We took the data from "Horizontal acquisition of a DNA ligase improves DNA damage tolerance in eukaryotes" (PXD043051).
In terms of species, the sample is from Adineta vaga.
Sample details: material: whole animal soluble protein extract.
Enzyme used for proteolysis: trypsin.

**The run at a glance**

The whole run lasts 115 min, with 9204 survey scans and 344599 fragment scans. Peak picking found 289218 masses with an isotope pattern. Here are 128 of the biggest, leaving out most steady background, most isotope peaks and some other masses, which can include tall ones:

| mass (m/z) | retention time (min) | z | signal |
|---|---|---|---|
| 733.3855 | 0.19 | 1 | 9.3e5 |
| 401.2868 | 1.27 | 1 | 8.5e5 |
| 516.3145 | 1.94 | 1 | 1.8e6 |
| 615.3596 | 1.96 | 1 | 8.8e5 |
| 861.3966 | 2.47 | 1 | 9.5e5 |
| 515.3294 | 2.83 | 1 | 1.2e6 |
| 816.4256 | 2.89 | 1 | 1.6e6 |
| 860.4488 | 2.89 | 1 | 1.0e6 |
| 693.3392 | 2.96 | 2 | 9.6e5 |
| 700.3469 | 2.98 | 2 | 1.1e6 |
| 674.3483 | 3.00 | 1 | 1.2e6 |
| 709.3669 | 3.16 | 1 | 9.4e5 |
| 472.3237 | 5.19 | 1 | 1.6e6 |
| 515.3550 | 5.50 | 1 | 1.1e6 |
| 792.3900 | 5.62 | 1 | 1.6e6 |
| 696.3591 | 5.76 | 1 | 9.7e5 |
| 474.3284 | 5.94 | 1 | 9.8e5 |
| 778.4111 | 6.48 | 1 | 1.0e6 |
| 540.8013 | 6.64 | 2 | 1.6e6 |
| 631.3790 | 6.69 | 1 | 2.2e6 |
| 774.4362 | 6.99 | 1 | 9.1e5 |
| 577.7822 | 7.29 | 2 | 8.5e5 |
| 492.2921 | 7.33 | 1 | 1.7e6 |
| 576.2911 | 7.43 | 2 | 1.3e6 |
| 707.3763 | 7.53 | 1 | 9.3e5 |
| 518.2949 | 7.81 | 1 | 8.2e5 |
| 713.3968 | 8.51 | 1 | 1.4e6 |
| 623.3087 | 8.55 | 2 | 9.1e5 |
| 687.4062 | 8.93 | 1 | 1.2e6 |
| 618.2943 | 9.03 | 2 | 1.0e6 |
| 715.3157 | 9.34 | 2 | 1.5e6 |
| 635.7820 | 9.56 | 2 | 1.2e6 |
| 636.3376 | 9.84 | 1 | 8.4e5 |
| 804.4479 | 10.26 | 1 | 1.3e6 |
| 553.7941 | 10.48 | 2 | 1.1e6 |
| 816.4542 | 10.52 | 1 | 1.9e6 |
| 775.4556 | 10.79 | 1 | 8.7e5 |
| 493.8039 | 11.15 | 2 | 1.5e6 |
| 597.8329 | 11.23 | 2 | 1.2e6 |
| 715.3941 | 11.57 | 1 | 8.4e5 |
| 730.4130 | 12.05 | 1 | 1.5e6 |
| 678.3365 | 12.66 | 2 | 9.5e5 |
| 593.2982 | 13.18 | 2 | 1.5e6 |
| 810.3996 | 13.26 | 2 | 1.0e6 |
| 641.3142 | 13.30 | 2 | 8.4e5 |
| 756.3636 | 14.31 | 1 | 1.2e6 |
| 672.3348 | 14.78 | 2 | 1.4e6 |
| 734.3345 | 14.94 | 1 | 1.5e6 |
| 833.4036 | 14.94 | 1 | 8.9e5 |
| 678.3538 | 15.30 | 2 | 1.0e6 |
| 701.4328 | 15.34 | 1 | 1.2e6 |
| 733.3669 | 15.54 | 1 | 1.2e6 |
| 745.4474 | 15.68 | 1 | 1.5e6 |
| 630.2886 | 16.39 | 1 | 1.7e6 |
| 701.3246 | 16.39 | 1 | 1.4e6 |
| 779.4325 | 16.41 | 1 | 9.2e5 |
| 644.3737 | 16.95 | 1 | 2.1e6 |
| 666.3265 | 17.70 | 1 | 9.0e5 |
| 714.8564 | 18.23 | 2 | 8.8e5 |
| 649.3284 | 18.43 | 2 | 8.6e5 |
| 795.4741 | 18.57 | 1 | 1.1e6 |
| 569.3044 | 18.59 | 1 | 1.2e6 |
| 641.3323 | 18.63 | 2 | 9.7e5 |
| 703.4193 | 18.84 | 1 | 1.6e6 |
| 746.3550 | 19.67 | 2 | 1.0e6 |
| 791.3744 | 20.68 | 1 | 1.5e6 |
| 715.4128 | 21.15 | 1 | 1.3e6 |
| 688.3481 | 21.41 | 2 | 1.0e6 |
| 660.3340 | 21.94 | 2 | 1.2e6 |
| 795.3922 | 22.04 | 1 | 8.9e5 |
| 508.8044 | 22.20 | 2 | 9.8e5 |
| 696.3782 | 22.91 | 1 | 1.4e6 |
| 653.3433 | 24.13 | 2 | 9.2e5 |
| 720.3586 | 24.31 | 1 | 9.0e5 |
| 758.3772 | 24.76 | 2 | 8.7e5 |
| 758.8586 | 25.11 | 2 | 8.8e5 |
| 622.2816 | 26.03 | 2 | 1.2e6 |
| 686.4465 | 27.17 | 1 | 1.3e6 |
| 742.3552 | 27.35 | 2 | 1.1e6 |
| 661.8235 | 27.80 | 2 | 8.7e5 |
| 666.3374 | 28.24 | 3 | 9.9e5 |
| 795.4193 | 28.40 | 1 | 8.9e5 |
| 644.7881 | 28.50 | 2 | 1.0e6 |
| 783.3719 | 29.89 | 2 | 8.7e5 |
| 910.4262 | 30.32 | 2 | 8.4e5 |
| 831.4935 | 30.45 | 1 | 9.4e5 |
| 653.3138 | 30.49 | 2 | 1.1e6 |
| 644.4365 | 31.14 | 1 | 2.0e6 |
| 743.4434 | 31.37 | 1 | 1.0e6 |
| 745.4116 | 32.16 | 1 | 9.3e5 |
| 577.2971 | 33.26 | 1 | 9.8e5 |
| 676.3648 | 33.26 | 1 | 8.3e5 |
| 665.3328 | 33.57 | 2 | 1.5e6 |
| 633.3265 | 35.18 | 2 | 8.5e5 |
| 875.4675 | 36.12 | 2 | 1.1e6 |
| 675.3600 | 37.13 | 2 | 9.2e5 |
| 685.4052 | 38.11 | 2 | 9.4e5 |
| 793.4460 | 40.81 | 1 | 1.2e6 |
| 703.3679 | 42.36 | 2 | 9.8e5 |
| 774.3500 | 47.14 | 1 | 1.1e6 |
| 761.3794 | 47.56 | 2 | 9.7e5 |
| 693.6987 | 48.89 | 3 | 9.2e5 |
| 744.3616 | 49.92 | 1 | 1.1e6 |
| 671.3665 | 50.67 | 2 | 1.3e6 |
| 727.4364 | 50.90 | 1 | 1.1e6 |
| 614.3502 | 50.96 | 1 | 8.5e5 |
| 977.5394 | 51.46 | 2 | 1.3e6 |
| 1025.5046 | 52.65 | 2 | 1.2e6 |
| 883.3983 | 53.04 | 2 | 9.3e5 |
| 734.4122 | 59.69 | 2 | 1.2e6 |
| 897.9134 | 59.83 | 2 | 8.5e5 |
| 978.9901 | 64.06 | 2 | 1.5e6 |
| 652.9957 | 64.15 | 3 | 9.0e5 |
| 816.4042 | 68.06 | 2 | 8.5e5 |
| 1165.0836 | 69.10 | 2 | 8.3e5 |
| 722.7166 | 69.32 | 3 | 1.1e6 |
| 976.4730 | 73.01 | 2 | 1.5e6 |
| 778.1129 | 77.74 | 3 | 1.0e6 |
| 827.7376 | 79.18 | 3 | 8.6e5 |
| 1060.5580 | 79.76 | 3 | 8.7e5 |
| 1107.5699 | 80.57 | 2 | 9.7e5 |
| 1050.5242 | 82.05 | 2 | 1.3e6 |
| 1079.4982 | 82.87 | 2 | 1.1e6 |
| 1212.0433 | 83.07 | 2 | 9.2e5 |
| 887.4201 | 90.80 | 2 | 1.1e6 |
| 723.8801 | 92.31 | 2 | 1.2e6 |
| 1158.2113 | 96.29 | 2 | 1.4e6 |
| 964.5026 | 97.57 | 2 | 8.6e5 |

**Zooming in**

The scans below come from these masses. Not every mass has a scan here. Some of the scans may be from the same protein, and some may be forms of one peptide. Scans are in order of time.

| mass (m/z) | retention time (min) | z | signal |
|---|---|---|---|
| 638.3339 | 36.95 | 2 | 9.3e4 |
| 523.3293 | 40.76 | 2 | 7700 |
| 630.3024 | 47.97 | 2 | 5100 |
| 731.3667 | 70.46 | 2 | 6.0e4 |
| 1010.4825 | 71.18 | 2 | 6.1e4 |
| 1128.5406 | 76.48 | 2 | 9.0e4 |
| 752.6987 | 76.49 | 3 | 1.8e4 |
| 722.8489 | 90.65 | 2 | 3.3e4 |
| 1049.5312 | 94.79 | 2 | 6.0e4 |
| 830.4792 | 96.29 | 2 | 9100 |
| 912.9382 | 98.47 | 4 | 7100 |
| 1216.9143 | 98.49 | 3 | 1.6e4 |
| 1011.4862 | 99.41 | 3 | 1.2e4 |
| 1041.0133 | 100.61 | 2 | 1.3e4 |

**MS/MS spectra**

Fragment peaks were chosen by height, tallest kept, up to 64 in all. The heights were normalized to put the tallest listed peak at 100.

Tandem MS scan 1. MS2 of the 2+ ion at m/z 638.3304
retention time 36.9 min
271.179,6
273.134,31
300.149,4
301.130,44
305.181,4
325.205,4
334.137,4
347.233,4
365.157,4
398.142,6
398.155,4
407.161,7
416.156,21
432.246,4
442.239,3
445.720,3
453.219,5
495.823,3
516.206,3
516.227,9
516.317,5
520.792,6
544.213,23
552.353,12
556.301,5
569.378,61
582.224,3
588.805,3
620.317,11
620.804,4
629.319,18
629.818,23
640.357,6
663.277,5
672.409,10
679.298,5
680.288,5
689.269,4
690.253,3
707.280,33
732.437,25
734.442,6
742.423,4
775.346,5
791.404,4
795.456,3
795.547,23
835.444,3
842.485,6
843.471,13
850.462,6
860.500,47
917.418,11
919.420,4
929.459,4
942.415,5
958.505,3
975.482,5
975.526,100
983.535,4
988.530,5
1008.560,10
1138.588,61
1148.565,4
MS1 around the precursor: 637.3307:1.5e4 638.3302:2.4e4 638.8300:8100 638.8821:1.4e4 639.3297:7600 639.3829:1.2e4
Putative IDs:
1. HYDQYPLALR - 0.99
Protein: 26S proteasome non-ATPase regulatory subunit 2 (EDS130_LOCUS25420, A0A814WBX1, Adineta ricciae)
Peak assignments: 271.18 y2-NH3, 273.13 a2, 301.13 b2, 398.14 b3-H2O, 416.16 b3, 544.21 b4, 552.35 y5-NH3, 569.38 y5, 629.32 precursor-H2O++, 629.82 precursor-NH3++, 689.27 b5-H2O, 690.25 b5-NH3, 707.28 b5, 732.44 y6, 843.47 y7-NH3, 860.50 y7, 917.42 b7, 958.51 y8-NH3, 975.53 y8, 1138.59 y9

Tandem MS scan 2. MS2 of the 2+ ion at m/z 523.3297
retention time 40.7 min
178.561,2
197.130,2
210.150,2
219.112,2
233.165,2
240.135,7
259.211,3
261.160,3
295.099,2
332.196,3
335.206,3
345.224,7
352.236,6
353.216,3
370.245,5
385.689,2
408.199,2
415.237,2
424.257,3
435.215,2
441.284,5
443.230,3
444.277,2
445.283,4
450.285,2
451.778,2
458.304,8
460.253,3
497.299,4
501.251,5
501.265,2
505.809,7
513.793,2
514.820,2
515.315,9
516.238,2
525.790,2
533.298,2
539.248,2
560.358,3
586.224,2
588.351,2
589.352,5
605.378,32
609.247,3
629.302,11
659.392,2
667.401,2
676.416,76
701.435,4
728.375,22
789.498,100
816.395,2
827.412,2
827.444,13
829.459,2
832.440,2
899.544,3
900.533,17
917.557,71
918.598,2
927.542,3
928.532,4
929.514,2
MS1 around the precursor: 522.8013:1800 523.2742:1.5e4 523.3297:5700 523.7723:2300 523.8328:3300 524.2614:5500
Putative IDs:
1. KQLAFLLGR - 0.99
Protein: 26S proteasome non-ATPase regulatory subunit 2 (EDS130_LOCUS25420, A0A814WBX1, Adineta ricciae)
Peak assignments: 219.11 internal AF, 233.17 internal FL-CO, 240.14 b2-NH3, 261.16 internal FL, 332.20 internal LAF, 345.22 y3, 352.24 b3-H2O, 353.22 b3-NH3, 370.25 b3, 424.26 b4-NH3, 441.28 b4, 445.28 internal LAFL, 458.30 y4, 460.25 internal QLAF, 514.82 precursor-NH3++, 560.36 a5, 588.35 b5, 605.38 y5, 659.39 y6-NH3, 676.42 y6, 701.44 b6, 789.50 y7, 900.53 y8-NH3, 917.56 y8

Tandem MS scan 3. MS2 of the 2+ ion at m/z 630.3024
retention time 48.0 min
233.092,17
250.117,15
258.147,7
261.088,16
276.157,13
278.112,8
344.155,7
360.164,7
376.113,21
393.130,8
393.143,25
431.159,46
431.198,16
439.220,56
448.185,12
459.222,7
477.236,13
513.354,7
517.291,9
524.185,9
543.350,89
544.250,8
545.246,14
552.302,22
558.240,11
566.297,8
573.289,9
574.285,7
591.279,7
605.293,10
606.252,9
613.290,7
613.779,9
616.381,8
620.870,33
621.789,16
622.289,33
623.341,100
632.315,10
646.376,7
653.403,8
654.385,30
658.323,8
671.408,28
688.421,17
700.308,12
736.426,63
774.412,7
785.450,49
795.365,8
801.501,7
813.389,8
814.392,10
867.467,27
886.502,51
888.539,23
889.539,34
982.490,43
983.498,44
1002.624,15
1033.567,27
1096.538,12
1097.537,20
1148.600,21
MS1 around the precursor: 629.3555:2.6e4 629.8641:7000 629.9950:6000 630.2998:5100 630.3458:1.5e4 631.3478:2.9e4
Putative IDs:
1. YNDMIAIYEK - 0.99
Protein: 26S proteasome non-ATPase regulatory subunit 2 (EDS130_LOCUS25420, A0A814WBX1, Adineta ricciae)
Peak assignments: 250.12 a2, 258.15 y2-H2O, 261.09 b2-NH3, 276.16 y2, 278.11 b2, 376.11 b3-NH3, 393.14 b3, 431.20 internal DMIA, 439.22 y3, 477.24 internal AIYE, 524.19 b4, 552.30 y4, 621.79 precursor-NH3++, 623.34 y5, 736.43 y6, 867.47 y7, 982.49 y8, 983.50 y8 iso1, 1096.54 y9

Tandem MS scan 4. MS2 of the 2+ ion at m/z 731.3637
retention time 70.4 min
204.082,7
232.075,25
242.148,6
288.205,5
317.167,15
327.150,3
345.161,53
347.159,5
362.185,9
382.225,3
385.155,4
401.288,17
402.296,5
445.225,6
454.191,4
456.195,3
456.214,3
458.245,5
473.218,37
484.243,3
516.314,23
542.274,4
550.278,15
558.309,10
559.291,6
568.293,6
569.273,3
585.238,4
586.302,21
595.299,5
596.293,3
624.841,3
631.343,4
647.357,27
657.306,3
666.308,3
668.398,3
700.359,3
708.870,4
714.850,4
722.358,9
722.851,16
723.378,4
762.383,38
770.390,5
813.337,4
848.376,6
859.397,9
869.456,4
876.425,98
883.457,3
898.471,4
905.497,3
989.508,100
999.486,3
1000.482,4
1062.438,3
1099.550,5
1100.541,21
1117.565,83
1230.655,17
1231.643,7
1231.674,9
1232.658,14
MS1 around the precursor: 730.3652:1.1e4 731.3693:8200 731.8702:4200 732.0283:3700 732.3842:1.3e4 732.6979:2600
Putative IDs:
1. C(cam)AIQLNDMDLIR - 0.99
Protein: 26S proteasome non-ATPase regulatory subunit 2 (EDS130_LOCUS25420, A0A814WBX1, Adineta ricciae)
Peak assignments: 204.08 a2, 232.08 b2, 288.21 y2, 317.17 a3, 327.15 b3-H2O, 345.16 b3, 401.29 y3, 445.23 a4, 456.20 b4-NH3, 473.22 b4, 516.31 y4, 550.28 y9-H2O++, 558.31 a5, 559.29 y9++, 568.29 b5-H2O, 569.27 b5-NH3, 586.30 b5, 647.36 y5, 722.36 precursor-H2O++, 722.85 precursor-NH3++, 762.38 y6, 859.40 y7-NH3, 876.43 y7, 989.51 y8, 1099.55 y9-H2O, 1100.54 y9-NH3, 1117.57 y9, 1230.66 y10

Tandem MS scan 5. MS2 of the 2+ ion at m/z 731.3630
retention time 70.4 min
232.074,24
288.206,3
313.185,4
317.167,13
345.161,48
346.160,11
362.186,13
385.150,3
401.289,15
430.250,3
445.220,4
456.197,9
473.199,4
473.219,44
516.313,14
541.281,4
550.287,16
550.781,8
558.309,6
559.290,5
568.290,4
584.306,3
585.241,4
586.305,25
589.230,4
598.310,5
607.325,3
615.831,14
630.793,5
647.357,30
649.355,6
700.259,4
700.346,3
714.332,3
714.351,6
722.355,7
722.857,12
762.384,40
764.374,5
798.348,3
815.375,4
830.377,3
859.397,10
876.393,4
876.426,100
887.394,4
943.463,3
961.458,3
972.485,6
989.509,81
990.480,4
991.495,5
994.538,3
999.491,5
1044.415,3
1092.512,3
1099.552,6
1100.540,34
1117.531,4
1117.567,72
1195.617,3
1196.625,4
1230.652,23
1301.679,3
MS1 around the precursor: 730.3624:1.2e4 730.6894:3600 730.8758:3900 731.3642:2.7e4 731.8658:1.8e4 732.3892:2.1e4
The same precursor as scan 4 and at about the same time. Recurring here: that scan's y4, y5, y6, y7, y8, y9, y9++ and y10.
Putative IDs:
1. C(cam)AIQLNDMDLIR - 0.99
Protein: 26S proteasome non-ATPase regulatory subunit 2 (EDS130_LOCUS25420, A0A814WBX1, Adineta ricciae)
Peak assignments: 232.07 b2, 288.21 y2, 317.17 a3, 345.16 b3, 401.29 y3, 456.20 b4-NH3, 473.22 b4, 516.31 y4, 550.29 y9-H2O++, 550.78 y9-NH3++, 558.31 a5, 559.29 y9++, 568.29 b5-H2O, 586.31 b5, 607.33 y10-NH3++, 615.83 y10++, 647.36 y5, 700.35 b6, 722.36 precursor-H2O++, 722.86 precursor-NH3++, 762.38 y6, 798.35 b7-NH3, 815.38 b7, 859.40 y7-NH3, 876.43 y7, 972.49 y8-NH3, 989.51 y8, 1044.42 b9-NH3, 1099.55 y9-H2O, 1100.54 y9-NH3, 1117.57 y9, 1230.65 y10, 1301.68 y11

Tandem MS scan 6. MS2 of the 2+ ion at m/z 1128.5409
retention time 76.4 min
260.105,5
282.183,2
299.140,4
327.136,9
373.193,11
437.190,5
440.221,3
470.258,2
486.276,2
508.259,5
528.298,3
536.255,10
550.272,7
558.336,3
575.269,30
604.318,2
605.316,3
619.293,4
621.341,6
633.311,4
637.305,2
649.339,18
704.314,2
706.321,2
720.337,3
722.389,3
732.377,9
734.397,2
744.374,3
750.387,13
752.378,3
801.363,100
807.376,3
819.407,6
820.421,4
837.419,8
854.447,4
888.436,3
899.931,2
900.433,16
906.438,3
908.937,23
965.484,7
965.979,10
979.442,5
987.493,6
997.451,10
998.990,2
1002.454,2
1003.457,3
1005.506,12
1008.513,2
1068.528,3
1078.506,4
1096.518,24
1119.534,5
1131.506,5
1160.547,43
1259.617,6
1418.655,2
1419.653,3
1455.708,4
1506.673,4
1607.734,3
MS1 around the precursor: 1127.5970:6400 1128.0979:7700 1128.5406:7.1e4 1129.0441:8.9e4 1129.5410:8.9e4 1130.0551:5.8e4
Putative IDs:
1. VC(cam)LYLTSC(cam)VPYVPEPDDTK - 0.99
Protein: 26S proteasome non-ATPase regulatory subunit 2 (EDS130_LOCUS25420, A0A814WBX1, Adineta ricciae)
Peak assignments: 260.11 b2, 373.19 b3, 508.26 a4, 536.26 b4, 550.27 internal C(cam)LYL, 575.27 y5, 621.34 a5, 649.34 b5, 704.31 y6, 722.39 a6, 732.38 b6-H2O, 750.39 b6, 801.36 y7, 819.41 b7-H2O, 837.42 b7, 900.43 y8, 979.44 b8-H2O, 997.45 b8, 998.99 y17++, 1068.53 a9, 1078.51 b9-H2O, 1096.52 b9, 1119.53 precursor-H2O++, 1160.55 y10, 1259.62 y11, 1419.65 y12, 1455.71 b12, 1506.67 y13, 1607.73 y14

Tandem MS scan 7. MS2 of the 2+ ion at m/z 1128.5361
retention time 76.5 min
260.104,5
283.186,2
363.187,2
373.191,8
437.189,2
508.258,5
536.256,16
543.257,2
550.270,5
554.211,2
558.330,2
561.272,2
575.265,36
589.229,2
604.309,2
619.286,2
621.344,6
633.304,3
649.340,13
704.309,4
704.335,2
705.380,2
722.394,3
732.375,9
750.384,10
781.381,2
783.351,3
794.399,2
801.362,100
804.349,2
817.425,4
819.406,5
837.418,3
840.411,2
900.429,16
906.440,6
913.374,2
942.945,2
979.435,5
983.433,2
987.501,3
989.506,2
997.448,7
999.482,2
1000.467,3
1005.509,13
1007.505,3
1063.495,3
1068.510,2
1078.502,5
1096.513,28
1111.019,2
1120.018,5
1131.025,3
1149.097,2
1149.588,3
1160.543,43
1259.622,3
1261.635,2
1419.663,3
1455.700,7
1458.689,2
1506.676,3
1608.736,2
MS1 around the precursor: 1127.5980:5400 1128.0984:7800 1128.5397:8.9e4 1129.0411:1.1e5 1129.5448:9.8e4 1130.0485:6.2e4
The same precursor as scan 6 and at about the same time. Recurring here: that scan's b12, y5, y6, y7, y8, y10, y11 and y13.
Putative IDs:
1. VC(cam)LYLTSC(cam)VPYVPEPDDTK - 0.99
Protein: 26S proteasome non-ATPase regulatory subunit 2 (EDS130_LOCUS25420, A0A814WBX1, Adineta ricciae)
Peak assignments: 260.10 b2, 363.19 y3, 373.19 b3, 437.19 internal C(cam)LY, 508.26 a4, 536.26 b4, 550.27 internal C(cam)LYL, 554.21 internal PEPDD, 575.27 y5, 621.34 a5, 649.34 b5, 704.31 y6, 722.39 a6, 732.38 b6-H2O, 750.38 b6, 783.35 y7-H2O, 801.36 y7, 819.41 b7-H2O, 837.42 b7, 900.43 y8, 979.44 b8-H2O, 997.45 b8, 1063.50 y9, 1078.50 b9-H2O, 1096.51 b9, 1120.02 precursor-NH3++, 1160.54 y10, 1259.62 y11, 1455.70 b12, 1506.68 y13

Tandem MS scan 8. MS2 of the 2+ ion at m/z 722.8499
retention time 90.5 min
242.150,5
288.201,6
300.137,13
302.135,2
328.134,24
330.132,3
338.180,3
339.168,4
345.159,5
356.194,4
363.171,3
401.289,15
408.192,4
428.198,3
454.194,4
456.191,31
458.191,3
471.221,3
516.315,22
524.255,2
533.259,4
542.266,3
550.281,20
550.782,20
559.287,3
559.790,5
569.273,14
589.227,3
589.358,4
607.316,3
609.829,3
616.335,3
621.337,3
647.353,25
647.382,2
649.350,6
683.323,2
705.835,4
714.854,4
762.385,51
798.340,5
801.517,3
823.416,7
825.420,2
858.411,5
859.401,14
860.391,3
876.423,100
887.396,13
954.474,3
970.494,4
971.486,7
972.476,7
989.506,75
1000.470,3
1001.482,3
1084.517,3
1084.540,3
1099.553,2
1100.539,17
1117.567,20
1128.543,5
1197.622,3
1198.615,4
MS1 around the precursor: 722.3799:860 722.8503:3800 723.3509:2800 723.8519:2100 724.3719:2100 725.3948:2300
Against scan 5, this peptide measures about 17.03 Da lighter. Shared peaks include that scan's y3, y4, y5, y6, y7, y8, y9 and y9++. Shifted by that mass: that scan's b3 to 328.13, b4 to 456.19, b5 to 569.27, b6 to 683.32, b7 to 798.34.
Putative IDs:
1. C(pyrocam)AIQLNDMDLIR - 0.70
Protein: 26S proteasome non-ATPase regulatory subunit 2 (EDS130_LOCUS25420, A0A814WBX1, Adineta ricciae), if the peptide is right
Peak assignments: 242.15 internal IQ, 288.20 y2, 300.14 a3, 328.13 b3, 356.19 internal QLN, 401.29 y3, 428.20 a4, 456.19 b4, 471.22 internal QLND, 516.32 y4, 550.28 y9-H2O++, 550.78 y9-NH3++, 559.29 y9++, 569.27 b5, 607.32 y10-NH3++, 647.35 y5, 683.32 b6, 762.39 y6, 798.34 b7, 858.41 y7-H2O, 859.40 y7-NH3, 876.42 y7, 971.49 y8-H2O, 972.48 y8-NH3, 989.51 y8, 1099.55 y9-H2O, 1100.54 y9-NH3, 1117.57 y9

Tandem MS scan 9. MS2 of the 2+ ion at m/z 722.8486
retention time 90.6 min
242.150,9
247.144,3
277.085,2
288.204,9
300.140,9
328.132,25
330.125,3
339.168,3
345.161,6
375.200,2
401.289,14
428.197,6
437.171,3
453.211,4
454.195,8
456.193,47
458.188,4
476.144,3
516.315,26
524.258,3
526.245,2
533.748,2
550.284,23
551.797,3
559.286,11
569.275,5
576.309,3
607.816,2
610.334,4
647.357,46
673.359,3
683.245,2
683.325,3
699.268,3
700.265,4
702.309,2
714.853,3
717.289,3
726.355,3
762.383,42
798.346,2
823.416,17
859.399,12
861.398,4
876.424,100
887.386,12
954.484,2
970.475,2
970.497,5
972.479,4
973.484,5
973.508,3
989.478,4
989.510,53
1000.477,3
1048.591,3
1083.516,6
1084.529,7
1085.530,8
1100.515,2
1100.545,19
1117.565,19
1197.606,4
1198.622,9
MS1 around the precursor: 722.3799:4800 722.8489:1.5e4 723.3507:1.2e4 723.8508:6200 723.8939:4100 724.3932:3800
Against scan 5, the neutral mass is about 17.03 Da lighter. Shared peaks include scan 5's y3, y4, y5, y6, y7, y8, y9 and y9++. Shifted by that mass: scan 5's b3 to 328.13, b4 to 456.19, b5 to 569.28, b6 to 683.33, b7 to 798.35.
Putative IDs:
1. C(pyrocam)AIQLNDMDLIR - 0.70
Protein: 26S proteasome non-ATPase regulatory subunit 2 (EDS130_LOCUS25420, A0A814WBX1, Adineta ricciae), if the peptide is right
Peak assignments: 242.15 internal IQ, 288.20 y2, 300.14 a3, 328.13 b3, 401.29 y3, 428.20 a4, 456.19 b4, 476.14 internal NDMD, 516.32 y4, 550.28 y9-H2O++, 559.29 y9++, 569.28 b5, 647.36 y5, 683.33 b6, 762.38 y6, 798.35 b7, 859.40 y7-NH3, 876.42 y7, 972.48 y8-NH3, 989.51 y8, 1100.55 y9-NH3, 1117.57 y9

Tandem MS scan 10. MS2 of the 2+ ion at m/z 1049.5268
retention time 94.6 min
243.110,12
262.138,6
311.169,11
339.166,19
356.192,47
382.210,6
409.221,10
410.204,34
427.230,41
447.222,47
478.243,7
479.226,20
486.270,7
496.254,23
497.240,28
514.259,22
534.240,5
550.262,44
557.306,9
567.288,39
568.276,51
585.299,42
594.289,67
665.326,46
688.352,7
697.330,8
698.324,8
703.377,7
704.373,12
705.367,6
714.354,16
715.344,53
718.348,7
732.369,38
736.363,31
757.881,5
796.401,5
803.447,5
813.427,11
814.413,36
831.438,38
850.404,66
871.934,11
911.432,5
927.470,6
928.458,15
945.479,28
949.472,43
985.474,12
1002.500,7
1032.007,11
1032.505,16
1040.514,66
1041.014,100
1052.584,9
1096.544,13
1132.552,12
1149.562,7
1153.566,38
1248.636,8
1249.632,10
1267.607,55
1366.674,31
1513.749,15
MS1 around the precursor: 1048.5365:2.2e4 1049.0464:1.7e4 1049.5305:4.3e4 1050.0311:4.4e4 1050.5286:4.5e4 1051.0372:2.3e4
Putative IDs:
1. QNLASAFVNGFVNAAFGQDK - 0.99
Protein: 26S proteasome non-ATPase regulatory subunit 2 (EDS130_LOCUS25420, A0A814WBX1, Adineta ricciae)
Peak assignments: 243.11 b2, 262.14 y2, 339.17 b3-NH3, 356.19 b3, 409.22 b4-H2O, 410.20 b4-NH3, 427.23 b4, 447.22 y4, 486.27 a5, 496.25 b5-H2O, 497.24 b5-NH3, 514.26 b5, 557.31 a6, 567.29 b6-H2O, 568.28 b6-NH3, 585.30 b6, 594.29 y5, 665.33 y6, 704.37 a7, 714.35 b7-H2O, 715.34 b7-NH3, 718.35 y7-H2O, 732.37 b7, 736.36 y7, 813.43 b8-H2O, 814.41 b8-NH3, 831.44 b8, 850.40 y8, 871.93 y17++, 927.47 b9-H2O, 945.48 b9, 949.47 y9, 1002.50 b10, 1040.51 precursor-H2O++, 1041.01 precursor-NH3++, 1096.54 y10, 1132.55 b11-NH3, 1149.56 b11, 1153.57 y11, 1248.64 b12, 1249.63 b12 iso1, 1267.61 y12, 1366.67 y13, 1513.75 y14

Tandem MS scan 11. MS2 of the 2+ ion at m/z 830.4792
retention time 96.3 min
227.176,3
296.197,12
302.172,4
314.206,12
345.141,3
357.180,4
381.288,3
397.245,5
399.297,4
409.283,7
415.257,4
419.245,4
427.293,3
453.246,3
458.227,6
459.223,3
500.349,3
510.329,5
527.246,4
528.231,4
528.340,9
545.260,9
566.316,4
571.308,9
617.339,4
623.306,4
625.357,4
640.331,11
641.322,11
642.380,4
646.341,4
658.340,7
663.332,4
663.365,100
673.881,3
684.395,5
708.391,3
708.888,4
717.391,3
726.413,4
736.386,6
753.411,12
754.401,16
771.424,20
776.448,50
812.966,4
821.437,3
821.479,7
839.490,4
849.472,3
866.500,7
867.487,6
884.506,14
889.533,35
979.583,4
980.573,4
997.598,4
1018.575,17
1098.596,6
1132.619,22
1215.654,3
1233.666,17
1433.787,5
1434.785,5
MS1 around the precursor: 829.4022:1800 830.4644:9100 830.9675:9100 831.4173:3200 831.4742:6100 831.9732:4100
Putative IDs:
1. LLSLTNEIIPFLMR - 0.99
Protein: 26S proteasome non-ATPase regulatory subunit 2 (EDS130_LOCUS25420, A0A814WBX1, Adineta ricciae)
Peak assignments: 227.18 b2, 296.20 b3-H2O, 302.17 internal SLT, 314.21 b3, 345.14 internal TNE, 357.18 internal NEI, 399.30 a4, 409.28 b4-H2O, 415.26 internal LSLT, 419.25 y3, 427.29 b4, 458.23 internal LTNE, 500.35 a5, 510.33 b5-H2O, 528.34 b5, 566.32 y4, 617.34 y10++, 625.36 b6-NH3, 642.38 b6, 646.34 y5-NH3, 663.37 y5, 673.88 y11++, 708.39 y12-H2O++, 708.89 y12-NH3++, 717.39 y12++, 753.41 b7-H2O, 754.40 b7-NH3, 771.42 b7, 776.45 y6, 821.48 precursor-H2O++, 866.50 b8-H2O, 867.49 b8-NH3, 884.51 b8, 889.53 y7, 979.58 b9-H2O, 980.57 b9-NH3, 997.60 b9, 1018.58 y8, 1132.62 y9, 1215.65 y10-H2O, 1233.67 y10, 1433.79 y12, 1434.79 y12 iso1

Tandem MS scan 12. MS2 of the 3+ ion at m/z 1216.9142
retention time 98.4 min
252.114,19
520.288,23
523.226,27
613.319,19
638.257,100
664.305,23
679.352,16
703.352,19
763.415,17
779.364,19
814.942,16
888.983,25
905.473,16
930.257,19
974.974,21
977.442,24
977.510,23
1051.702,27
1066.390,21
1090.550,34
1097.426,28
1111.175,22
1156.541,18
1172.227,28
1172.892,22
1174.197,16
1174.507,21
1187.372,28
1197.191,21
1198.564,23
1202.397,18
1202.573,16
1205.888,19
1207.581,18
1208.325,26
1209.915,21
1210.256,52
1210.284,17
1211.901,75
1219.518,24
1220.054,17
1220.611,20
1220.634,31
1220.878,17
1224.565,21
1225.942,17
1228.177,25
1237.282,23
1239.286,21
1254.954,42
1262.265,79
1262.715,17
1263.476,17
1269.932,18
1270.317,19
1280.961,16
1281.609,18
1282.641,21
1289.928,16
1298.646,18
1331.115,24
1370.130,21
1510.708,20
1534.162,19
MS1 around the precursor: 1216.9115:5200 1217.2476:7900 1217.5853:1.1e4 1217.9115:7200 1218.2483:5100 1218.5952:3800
Putative IDs:
1. HNAEADAC(cam)DLLMEIEQLDLIETFVDKDTFPR - 0.90
Protein: 26S proteasome non-ATPase regulatory subunit 2 (EDS130_LOCUS25420, A0A814WBX1, Adineta ricciae)
Peak assignments: 252.11 b2, 520.29 y4, 523.23 b5, 613.32 y10++, 638.26 b6, 763.42 y6, 977.44 b17++, 977.51 y8, 1097.43 b10

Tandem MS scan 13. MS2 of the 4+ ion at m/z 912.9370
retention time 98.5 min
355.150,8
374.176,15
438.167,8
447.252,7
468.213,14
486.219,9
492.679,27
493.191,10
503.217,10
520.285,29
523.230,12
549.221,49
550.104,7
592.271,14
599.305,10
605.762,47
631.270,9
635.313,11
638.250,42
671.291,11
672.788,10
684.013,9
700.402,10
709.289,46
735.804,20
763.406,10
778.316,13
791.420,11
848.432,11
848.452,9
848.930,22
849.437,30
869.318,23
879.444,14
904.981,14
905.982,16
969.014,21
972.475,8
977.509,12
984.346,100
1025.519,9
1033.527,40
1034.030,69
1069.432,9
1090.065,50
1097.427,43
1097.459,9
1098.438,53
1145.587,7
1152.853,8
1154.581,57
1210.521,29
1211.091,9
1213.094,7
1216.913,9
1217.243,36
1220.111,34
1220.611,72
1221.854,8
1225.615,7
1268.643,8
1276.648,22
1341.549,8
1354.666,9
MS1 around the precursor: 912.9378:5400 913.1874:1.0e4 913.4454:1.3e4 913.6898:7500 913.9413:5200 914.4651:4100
The same neutral mass as scan 12, at another charge and at about the same time. Recurring here: that scan's b5, b6, b10, y4, y6 and y8.
Putative IDs:
1. HNAEADAC(cam)DLLMEIEQLDLIETFVDKDTFPR - 0.99
Protein: 26S proteasome non-ATPase regulatory subunit 2 (EDS130_LOCUS25420, A0A814WBX1, Adineta ricciae)
Peak assignments: 355.15 b7++, 374.18 internal LME, 486.22 internal EQLD, 492.68 b9++, 503.22 internal MEIE, 520.29 y4, 523.23 b5, 549.22 b10++, 605.76 b11++, 635.31 y5, 638.25 b6, 671.29 b12++, 709.29 b7, 735.80 b13++, 763.41 y6, 848.43 y14++, 869.32 b8, 904.98 y15++, 969.01 y16++, 977.51 y8, 984.35 b9, 1033.53 y17++, 1034.03 y17++ iso1, 1069.43 a10, 1090.07 y18++, 1097.43 b10, 1098.44 b10 iso1, 1145.59 y19-H2O++, 1154.58 y19++, 1210.52 b11, 1211.09 y20-H2O++, 1216.91 precursor+++, 1217.24 precursor+++ iso1, 1220.11 y20++, 1220.61 y20++ iso1, 1225.62 y10, 1276.65 y21++, 1341.55 b12, 1354.67 y11

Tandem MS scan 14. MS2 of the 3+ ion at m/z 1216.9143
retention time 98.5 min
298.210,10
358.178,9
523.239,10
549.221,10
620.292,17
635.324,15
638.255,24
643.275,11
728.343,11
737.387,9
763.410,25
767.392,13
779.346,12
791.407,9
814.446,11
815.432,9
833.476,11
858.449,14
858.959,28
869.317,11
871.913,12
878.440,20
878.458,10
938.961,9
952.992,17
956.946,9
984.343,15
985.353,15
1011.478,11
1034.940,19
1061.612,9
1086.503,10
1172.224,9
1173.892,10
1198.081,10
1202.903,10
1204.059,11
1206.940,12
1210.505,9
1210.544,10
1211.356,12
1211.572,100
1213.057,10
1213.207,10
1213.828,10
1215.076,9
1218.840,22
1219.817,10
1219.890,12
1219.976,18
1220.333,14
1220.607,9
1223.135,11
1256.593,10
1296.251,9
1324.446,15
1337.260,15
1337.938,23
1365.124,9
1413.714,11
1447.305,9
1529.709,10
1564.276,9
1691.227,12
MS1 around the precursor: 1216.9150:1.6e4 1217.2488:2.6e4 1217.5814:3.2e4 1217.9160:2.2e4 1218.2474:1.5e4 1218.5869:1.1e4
The same neutral mass as scan 13, at another charge and at about the same time. The peaks in common include that scan's b6, b8, b9, b10++, b11, y5 and y6.
Putative IDs:
1. HNAEADAC(cam)DLLMEIEQLDLIETFVDKDTFPR - 0.90
Protein: 26S proteasome non-ATPase regulatory subunit 2 (EDS130_LOCUS25420, A0A814WBX1, Adineta ricciae)
Peak assignments: 549.22 b10++, 635.32 y5, 638.26 b6, 763.41 y6, 869.32 b8, 878.44 y7, 984.34 b9, 985.35 b9 iso1, 1034.94 b18++, 1204.06 b21-NH3++, 1210.51 b11, 1211.57 y20-NH3++

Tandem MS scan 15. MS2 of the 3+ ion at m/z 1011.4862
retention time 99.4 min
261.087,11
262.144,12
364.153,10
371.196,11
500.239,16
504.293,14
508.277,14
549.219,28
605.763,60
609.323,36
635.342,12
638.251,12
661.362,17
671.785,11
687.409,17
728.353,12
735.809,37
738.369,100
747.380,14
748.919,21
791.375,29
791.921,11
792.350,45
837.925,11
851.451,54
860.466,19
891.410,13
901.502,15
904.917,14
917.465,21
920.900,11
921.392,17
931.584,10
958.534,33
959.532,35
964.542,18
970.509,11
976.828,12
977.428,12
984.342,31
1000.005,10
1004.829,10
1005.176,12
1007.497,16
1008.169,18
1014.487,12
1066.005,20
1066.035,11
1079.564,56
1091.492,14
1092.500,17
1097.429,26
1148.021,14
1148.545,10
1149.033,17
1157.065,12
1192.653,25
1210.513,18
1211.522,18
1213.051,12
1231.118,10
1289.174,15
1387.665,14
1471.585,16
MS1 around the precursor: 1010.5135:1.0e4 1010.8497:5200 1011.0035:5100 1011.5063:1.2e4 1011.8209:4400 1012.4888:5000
Compared with scan 13, the neutral mass is about 616.28 Da lighter. The peaks in common include scan 13's b6, b9, b10, b10++, b11, b11++ and b13++. Moved by the same mass: that scan's y10 to 609.32 (y5 here), y11 to 738.37 (y6 here).
Putative IDs:
1. HNAEADAC(cam)DLLMEIEQLDLIETFVDK - 0.99
Protein: 26S proteasome non-ATPase regulatory subunit 2 (EDS130_LOCUS25420, A0A814WBX1, Adineta ricciae)
Peak assignments: 262.14 y2, 371.20 internal IEQ, 500.24 internal EIEQ, 508.28 y4, 549.22 b10++, 605.76 b11++, 609.32 y5, 638.25 b6, 735.81 b13++, 738.37 y6, 792.35 b14++, 837.93 y14-NH3++, 851.45 y7, 920.90 b16++, 964.54 y8, 977.43 b17++, 984.34 b9, 1079.56 y9, 1091.49 b19++, 1097.43 b10, 1148.02 b20++, 1192.65 y10, 1210.51 b11, 1211.52 b11 iso1

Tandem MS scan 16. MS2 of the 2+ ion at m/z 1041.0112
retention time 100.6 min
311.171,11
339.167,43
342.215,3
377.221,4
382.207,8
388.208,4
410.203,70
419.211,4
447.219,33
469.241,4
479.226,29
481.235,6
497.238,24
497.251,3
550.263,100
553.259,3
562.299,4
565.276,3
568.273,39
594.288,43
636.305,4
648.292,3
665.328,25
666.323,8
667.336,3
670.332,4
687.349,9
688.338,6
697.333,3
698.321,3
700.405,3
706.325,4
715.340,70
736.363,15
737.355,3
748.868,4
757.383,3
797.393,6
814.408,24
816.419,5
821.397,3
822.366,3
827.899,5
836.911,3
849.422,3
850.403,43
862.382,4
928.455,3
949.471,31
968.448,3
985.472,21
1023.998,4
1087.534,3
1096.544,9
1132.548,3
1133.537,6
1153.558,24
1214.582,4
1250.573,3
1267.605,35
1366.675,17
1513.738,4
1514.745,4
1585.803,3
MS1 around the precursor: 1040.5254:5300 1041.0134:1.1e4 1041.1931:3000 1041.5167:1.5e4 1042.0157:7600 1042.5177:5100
Against scan 10, the neutral mass is about 17.03 Da lighter. Recurring here: that scan's y7, y8, y9, y10, y11, y12, y13 and y14. Shifted by that mass: scan 10's b3 to 339.17, b4 to 410.20, b5 to 497.24, b6 to 568.27, b7 to 715.34.
Putative IDs:
1. (pyro)-QNLASAFVNGFVNAAFGQDK - 0.99
Protein: 26S proteasome non-ATPase regulatory subunit 2 (EDS130_LOCUS25420, A0A814WBX1, Adineta ricciae)
Peak assignments: 311.17 a3, 339.17 b3, 382.21 a4, 410.20 b4, 447.22 y4, 469.24 a5, 479.23 b5-H2O, 497.24 b5, 550.26 b6-H2O, 568.27 b6, 594.29 y5, 648.29 y6-NH3, 665.33 y6, 687.35 a7, 697.33 b7-H2O, 698.32 b7-NH3, 715.34 b7, 736.36 y7, 748.87 y14-NH3++, 757.38 y14++, 797.39 b8-NH3, 814.41 b8, 827.90 y16-NH3++, 850.40 y8, 928.46 b9, 949.47 y9, 968.45 b10-NH3, 985.47 b10, 1096.54 y10, 1132.55 b11, 1153.56 y11, 1214.58 b12-NH3, 1250.57 y12-NH3, 1267.61 y12, 1366.68 y13, 1513.74 y14, 1514.75 y14 iso1

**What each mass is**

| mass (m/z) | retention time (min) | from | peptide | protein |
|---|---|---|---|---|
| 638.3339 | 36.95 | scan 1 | HYDQYPLALR | 26S proteasome non-ATPase regulatory subunit 2 (A0A814WBX1) |
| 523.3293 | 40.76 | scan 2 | KQLAFLLGR | 26S proteasome non-ATPase regulatory subunit 2 (A0A814WBX1) |
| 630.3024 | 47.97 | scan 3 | YNDMIAIYEK | 26S proteasome non-ATPase regulatory subunit 2 (A0A814WBX1) |
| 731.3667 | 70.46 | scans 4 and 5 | C(cam)AIQLNDMDLIR | 26S proteasome non-ATPase regulatory subunit 2 (A0A814WBX1) |
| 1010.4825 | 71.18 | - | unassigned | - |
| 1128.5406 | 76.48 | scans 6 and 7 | VC(cam)LYLTSC(cam)VPYVPEPDDTK | 26S proteasome non-ATPase regulatory subunit 2 (A0A814WBX1) |
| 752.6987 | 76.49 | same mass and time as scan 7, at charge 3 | VC(cam)LYLTSC(cam)VPYVPEPDDTK | 26S proteasome non-ATPase regulatory subunit 2 (A0A814WBX1) |
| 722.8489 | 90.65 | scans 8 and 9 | C(pyrocam)AIQLNDMDLIR (uncertain) | 26S proteasome non-ATPase regulatory subunit 2 (A0A814WBX1), if the peptide is right |
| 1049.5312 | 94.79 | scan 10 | QNLASAFVNGFVNAAFGQDK | 26S proteasome non-ATPase regulatory subunit 2 (A0A814WBX1) |
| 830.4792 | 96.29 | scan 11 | LLSLTNEIIPFLMR | 26S proteasome non-ATPase regulatory subunit 2 (A0A814WBX1) |
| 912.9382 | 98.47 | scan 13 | HNAEADAC(cam)DLLMEIEQLDLIETFVDKDTFPR | 26S proteasome non-ATPase regulatory subunit 2 (A0A814WBX1) |
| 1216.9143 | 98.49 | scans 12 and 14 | HNAEADAC(cam)DLLMEIEQLDLIETFVDKDTFPR | 26S proteasome non-ATPase regulatory subunit 2 (A0A814WBX1) |
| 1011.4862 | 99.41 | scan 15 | HNAEADAC(cam)DLLMEIEQLDLIETFVDK | 26S proteasome non-ATPase regulatory subunit 2 (A0A814WBX1) |
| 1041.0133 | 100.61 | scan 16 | (pyro)-QNLASAFVNGFVNAAFGQDK | 26S proteasome non-ATPase regulatory subunit 2 (A0A814WBX1) |

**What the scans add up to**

- Scans 1, 2, 3, 4, 5, 6, 7, 10, 11, 12, 13, 14, 15 and 16: 9 peptides of 26S proteasome non-ATPase regulatory subunit 2 (EDS130_LOCUS25420, A0A814WBX1, Adineta ricciae). These scans cover residues 89-98, 169-232, 243-264, 277-285 and 355-374 of its 897 residues. Scans 8 and 9 may belong here too.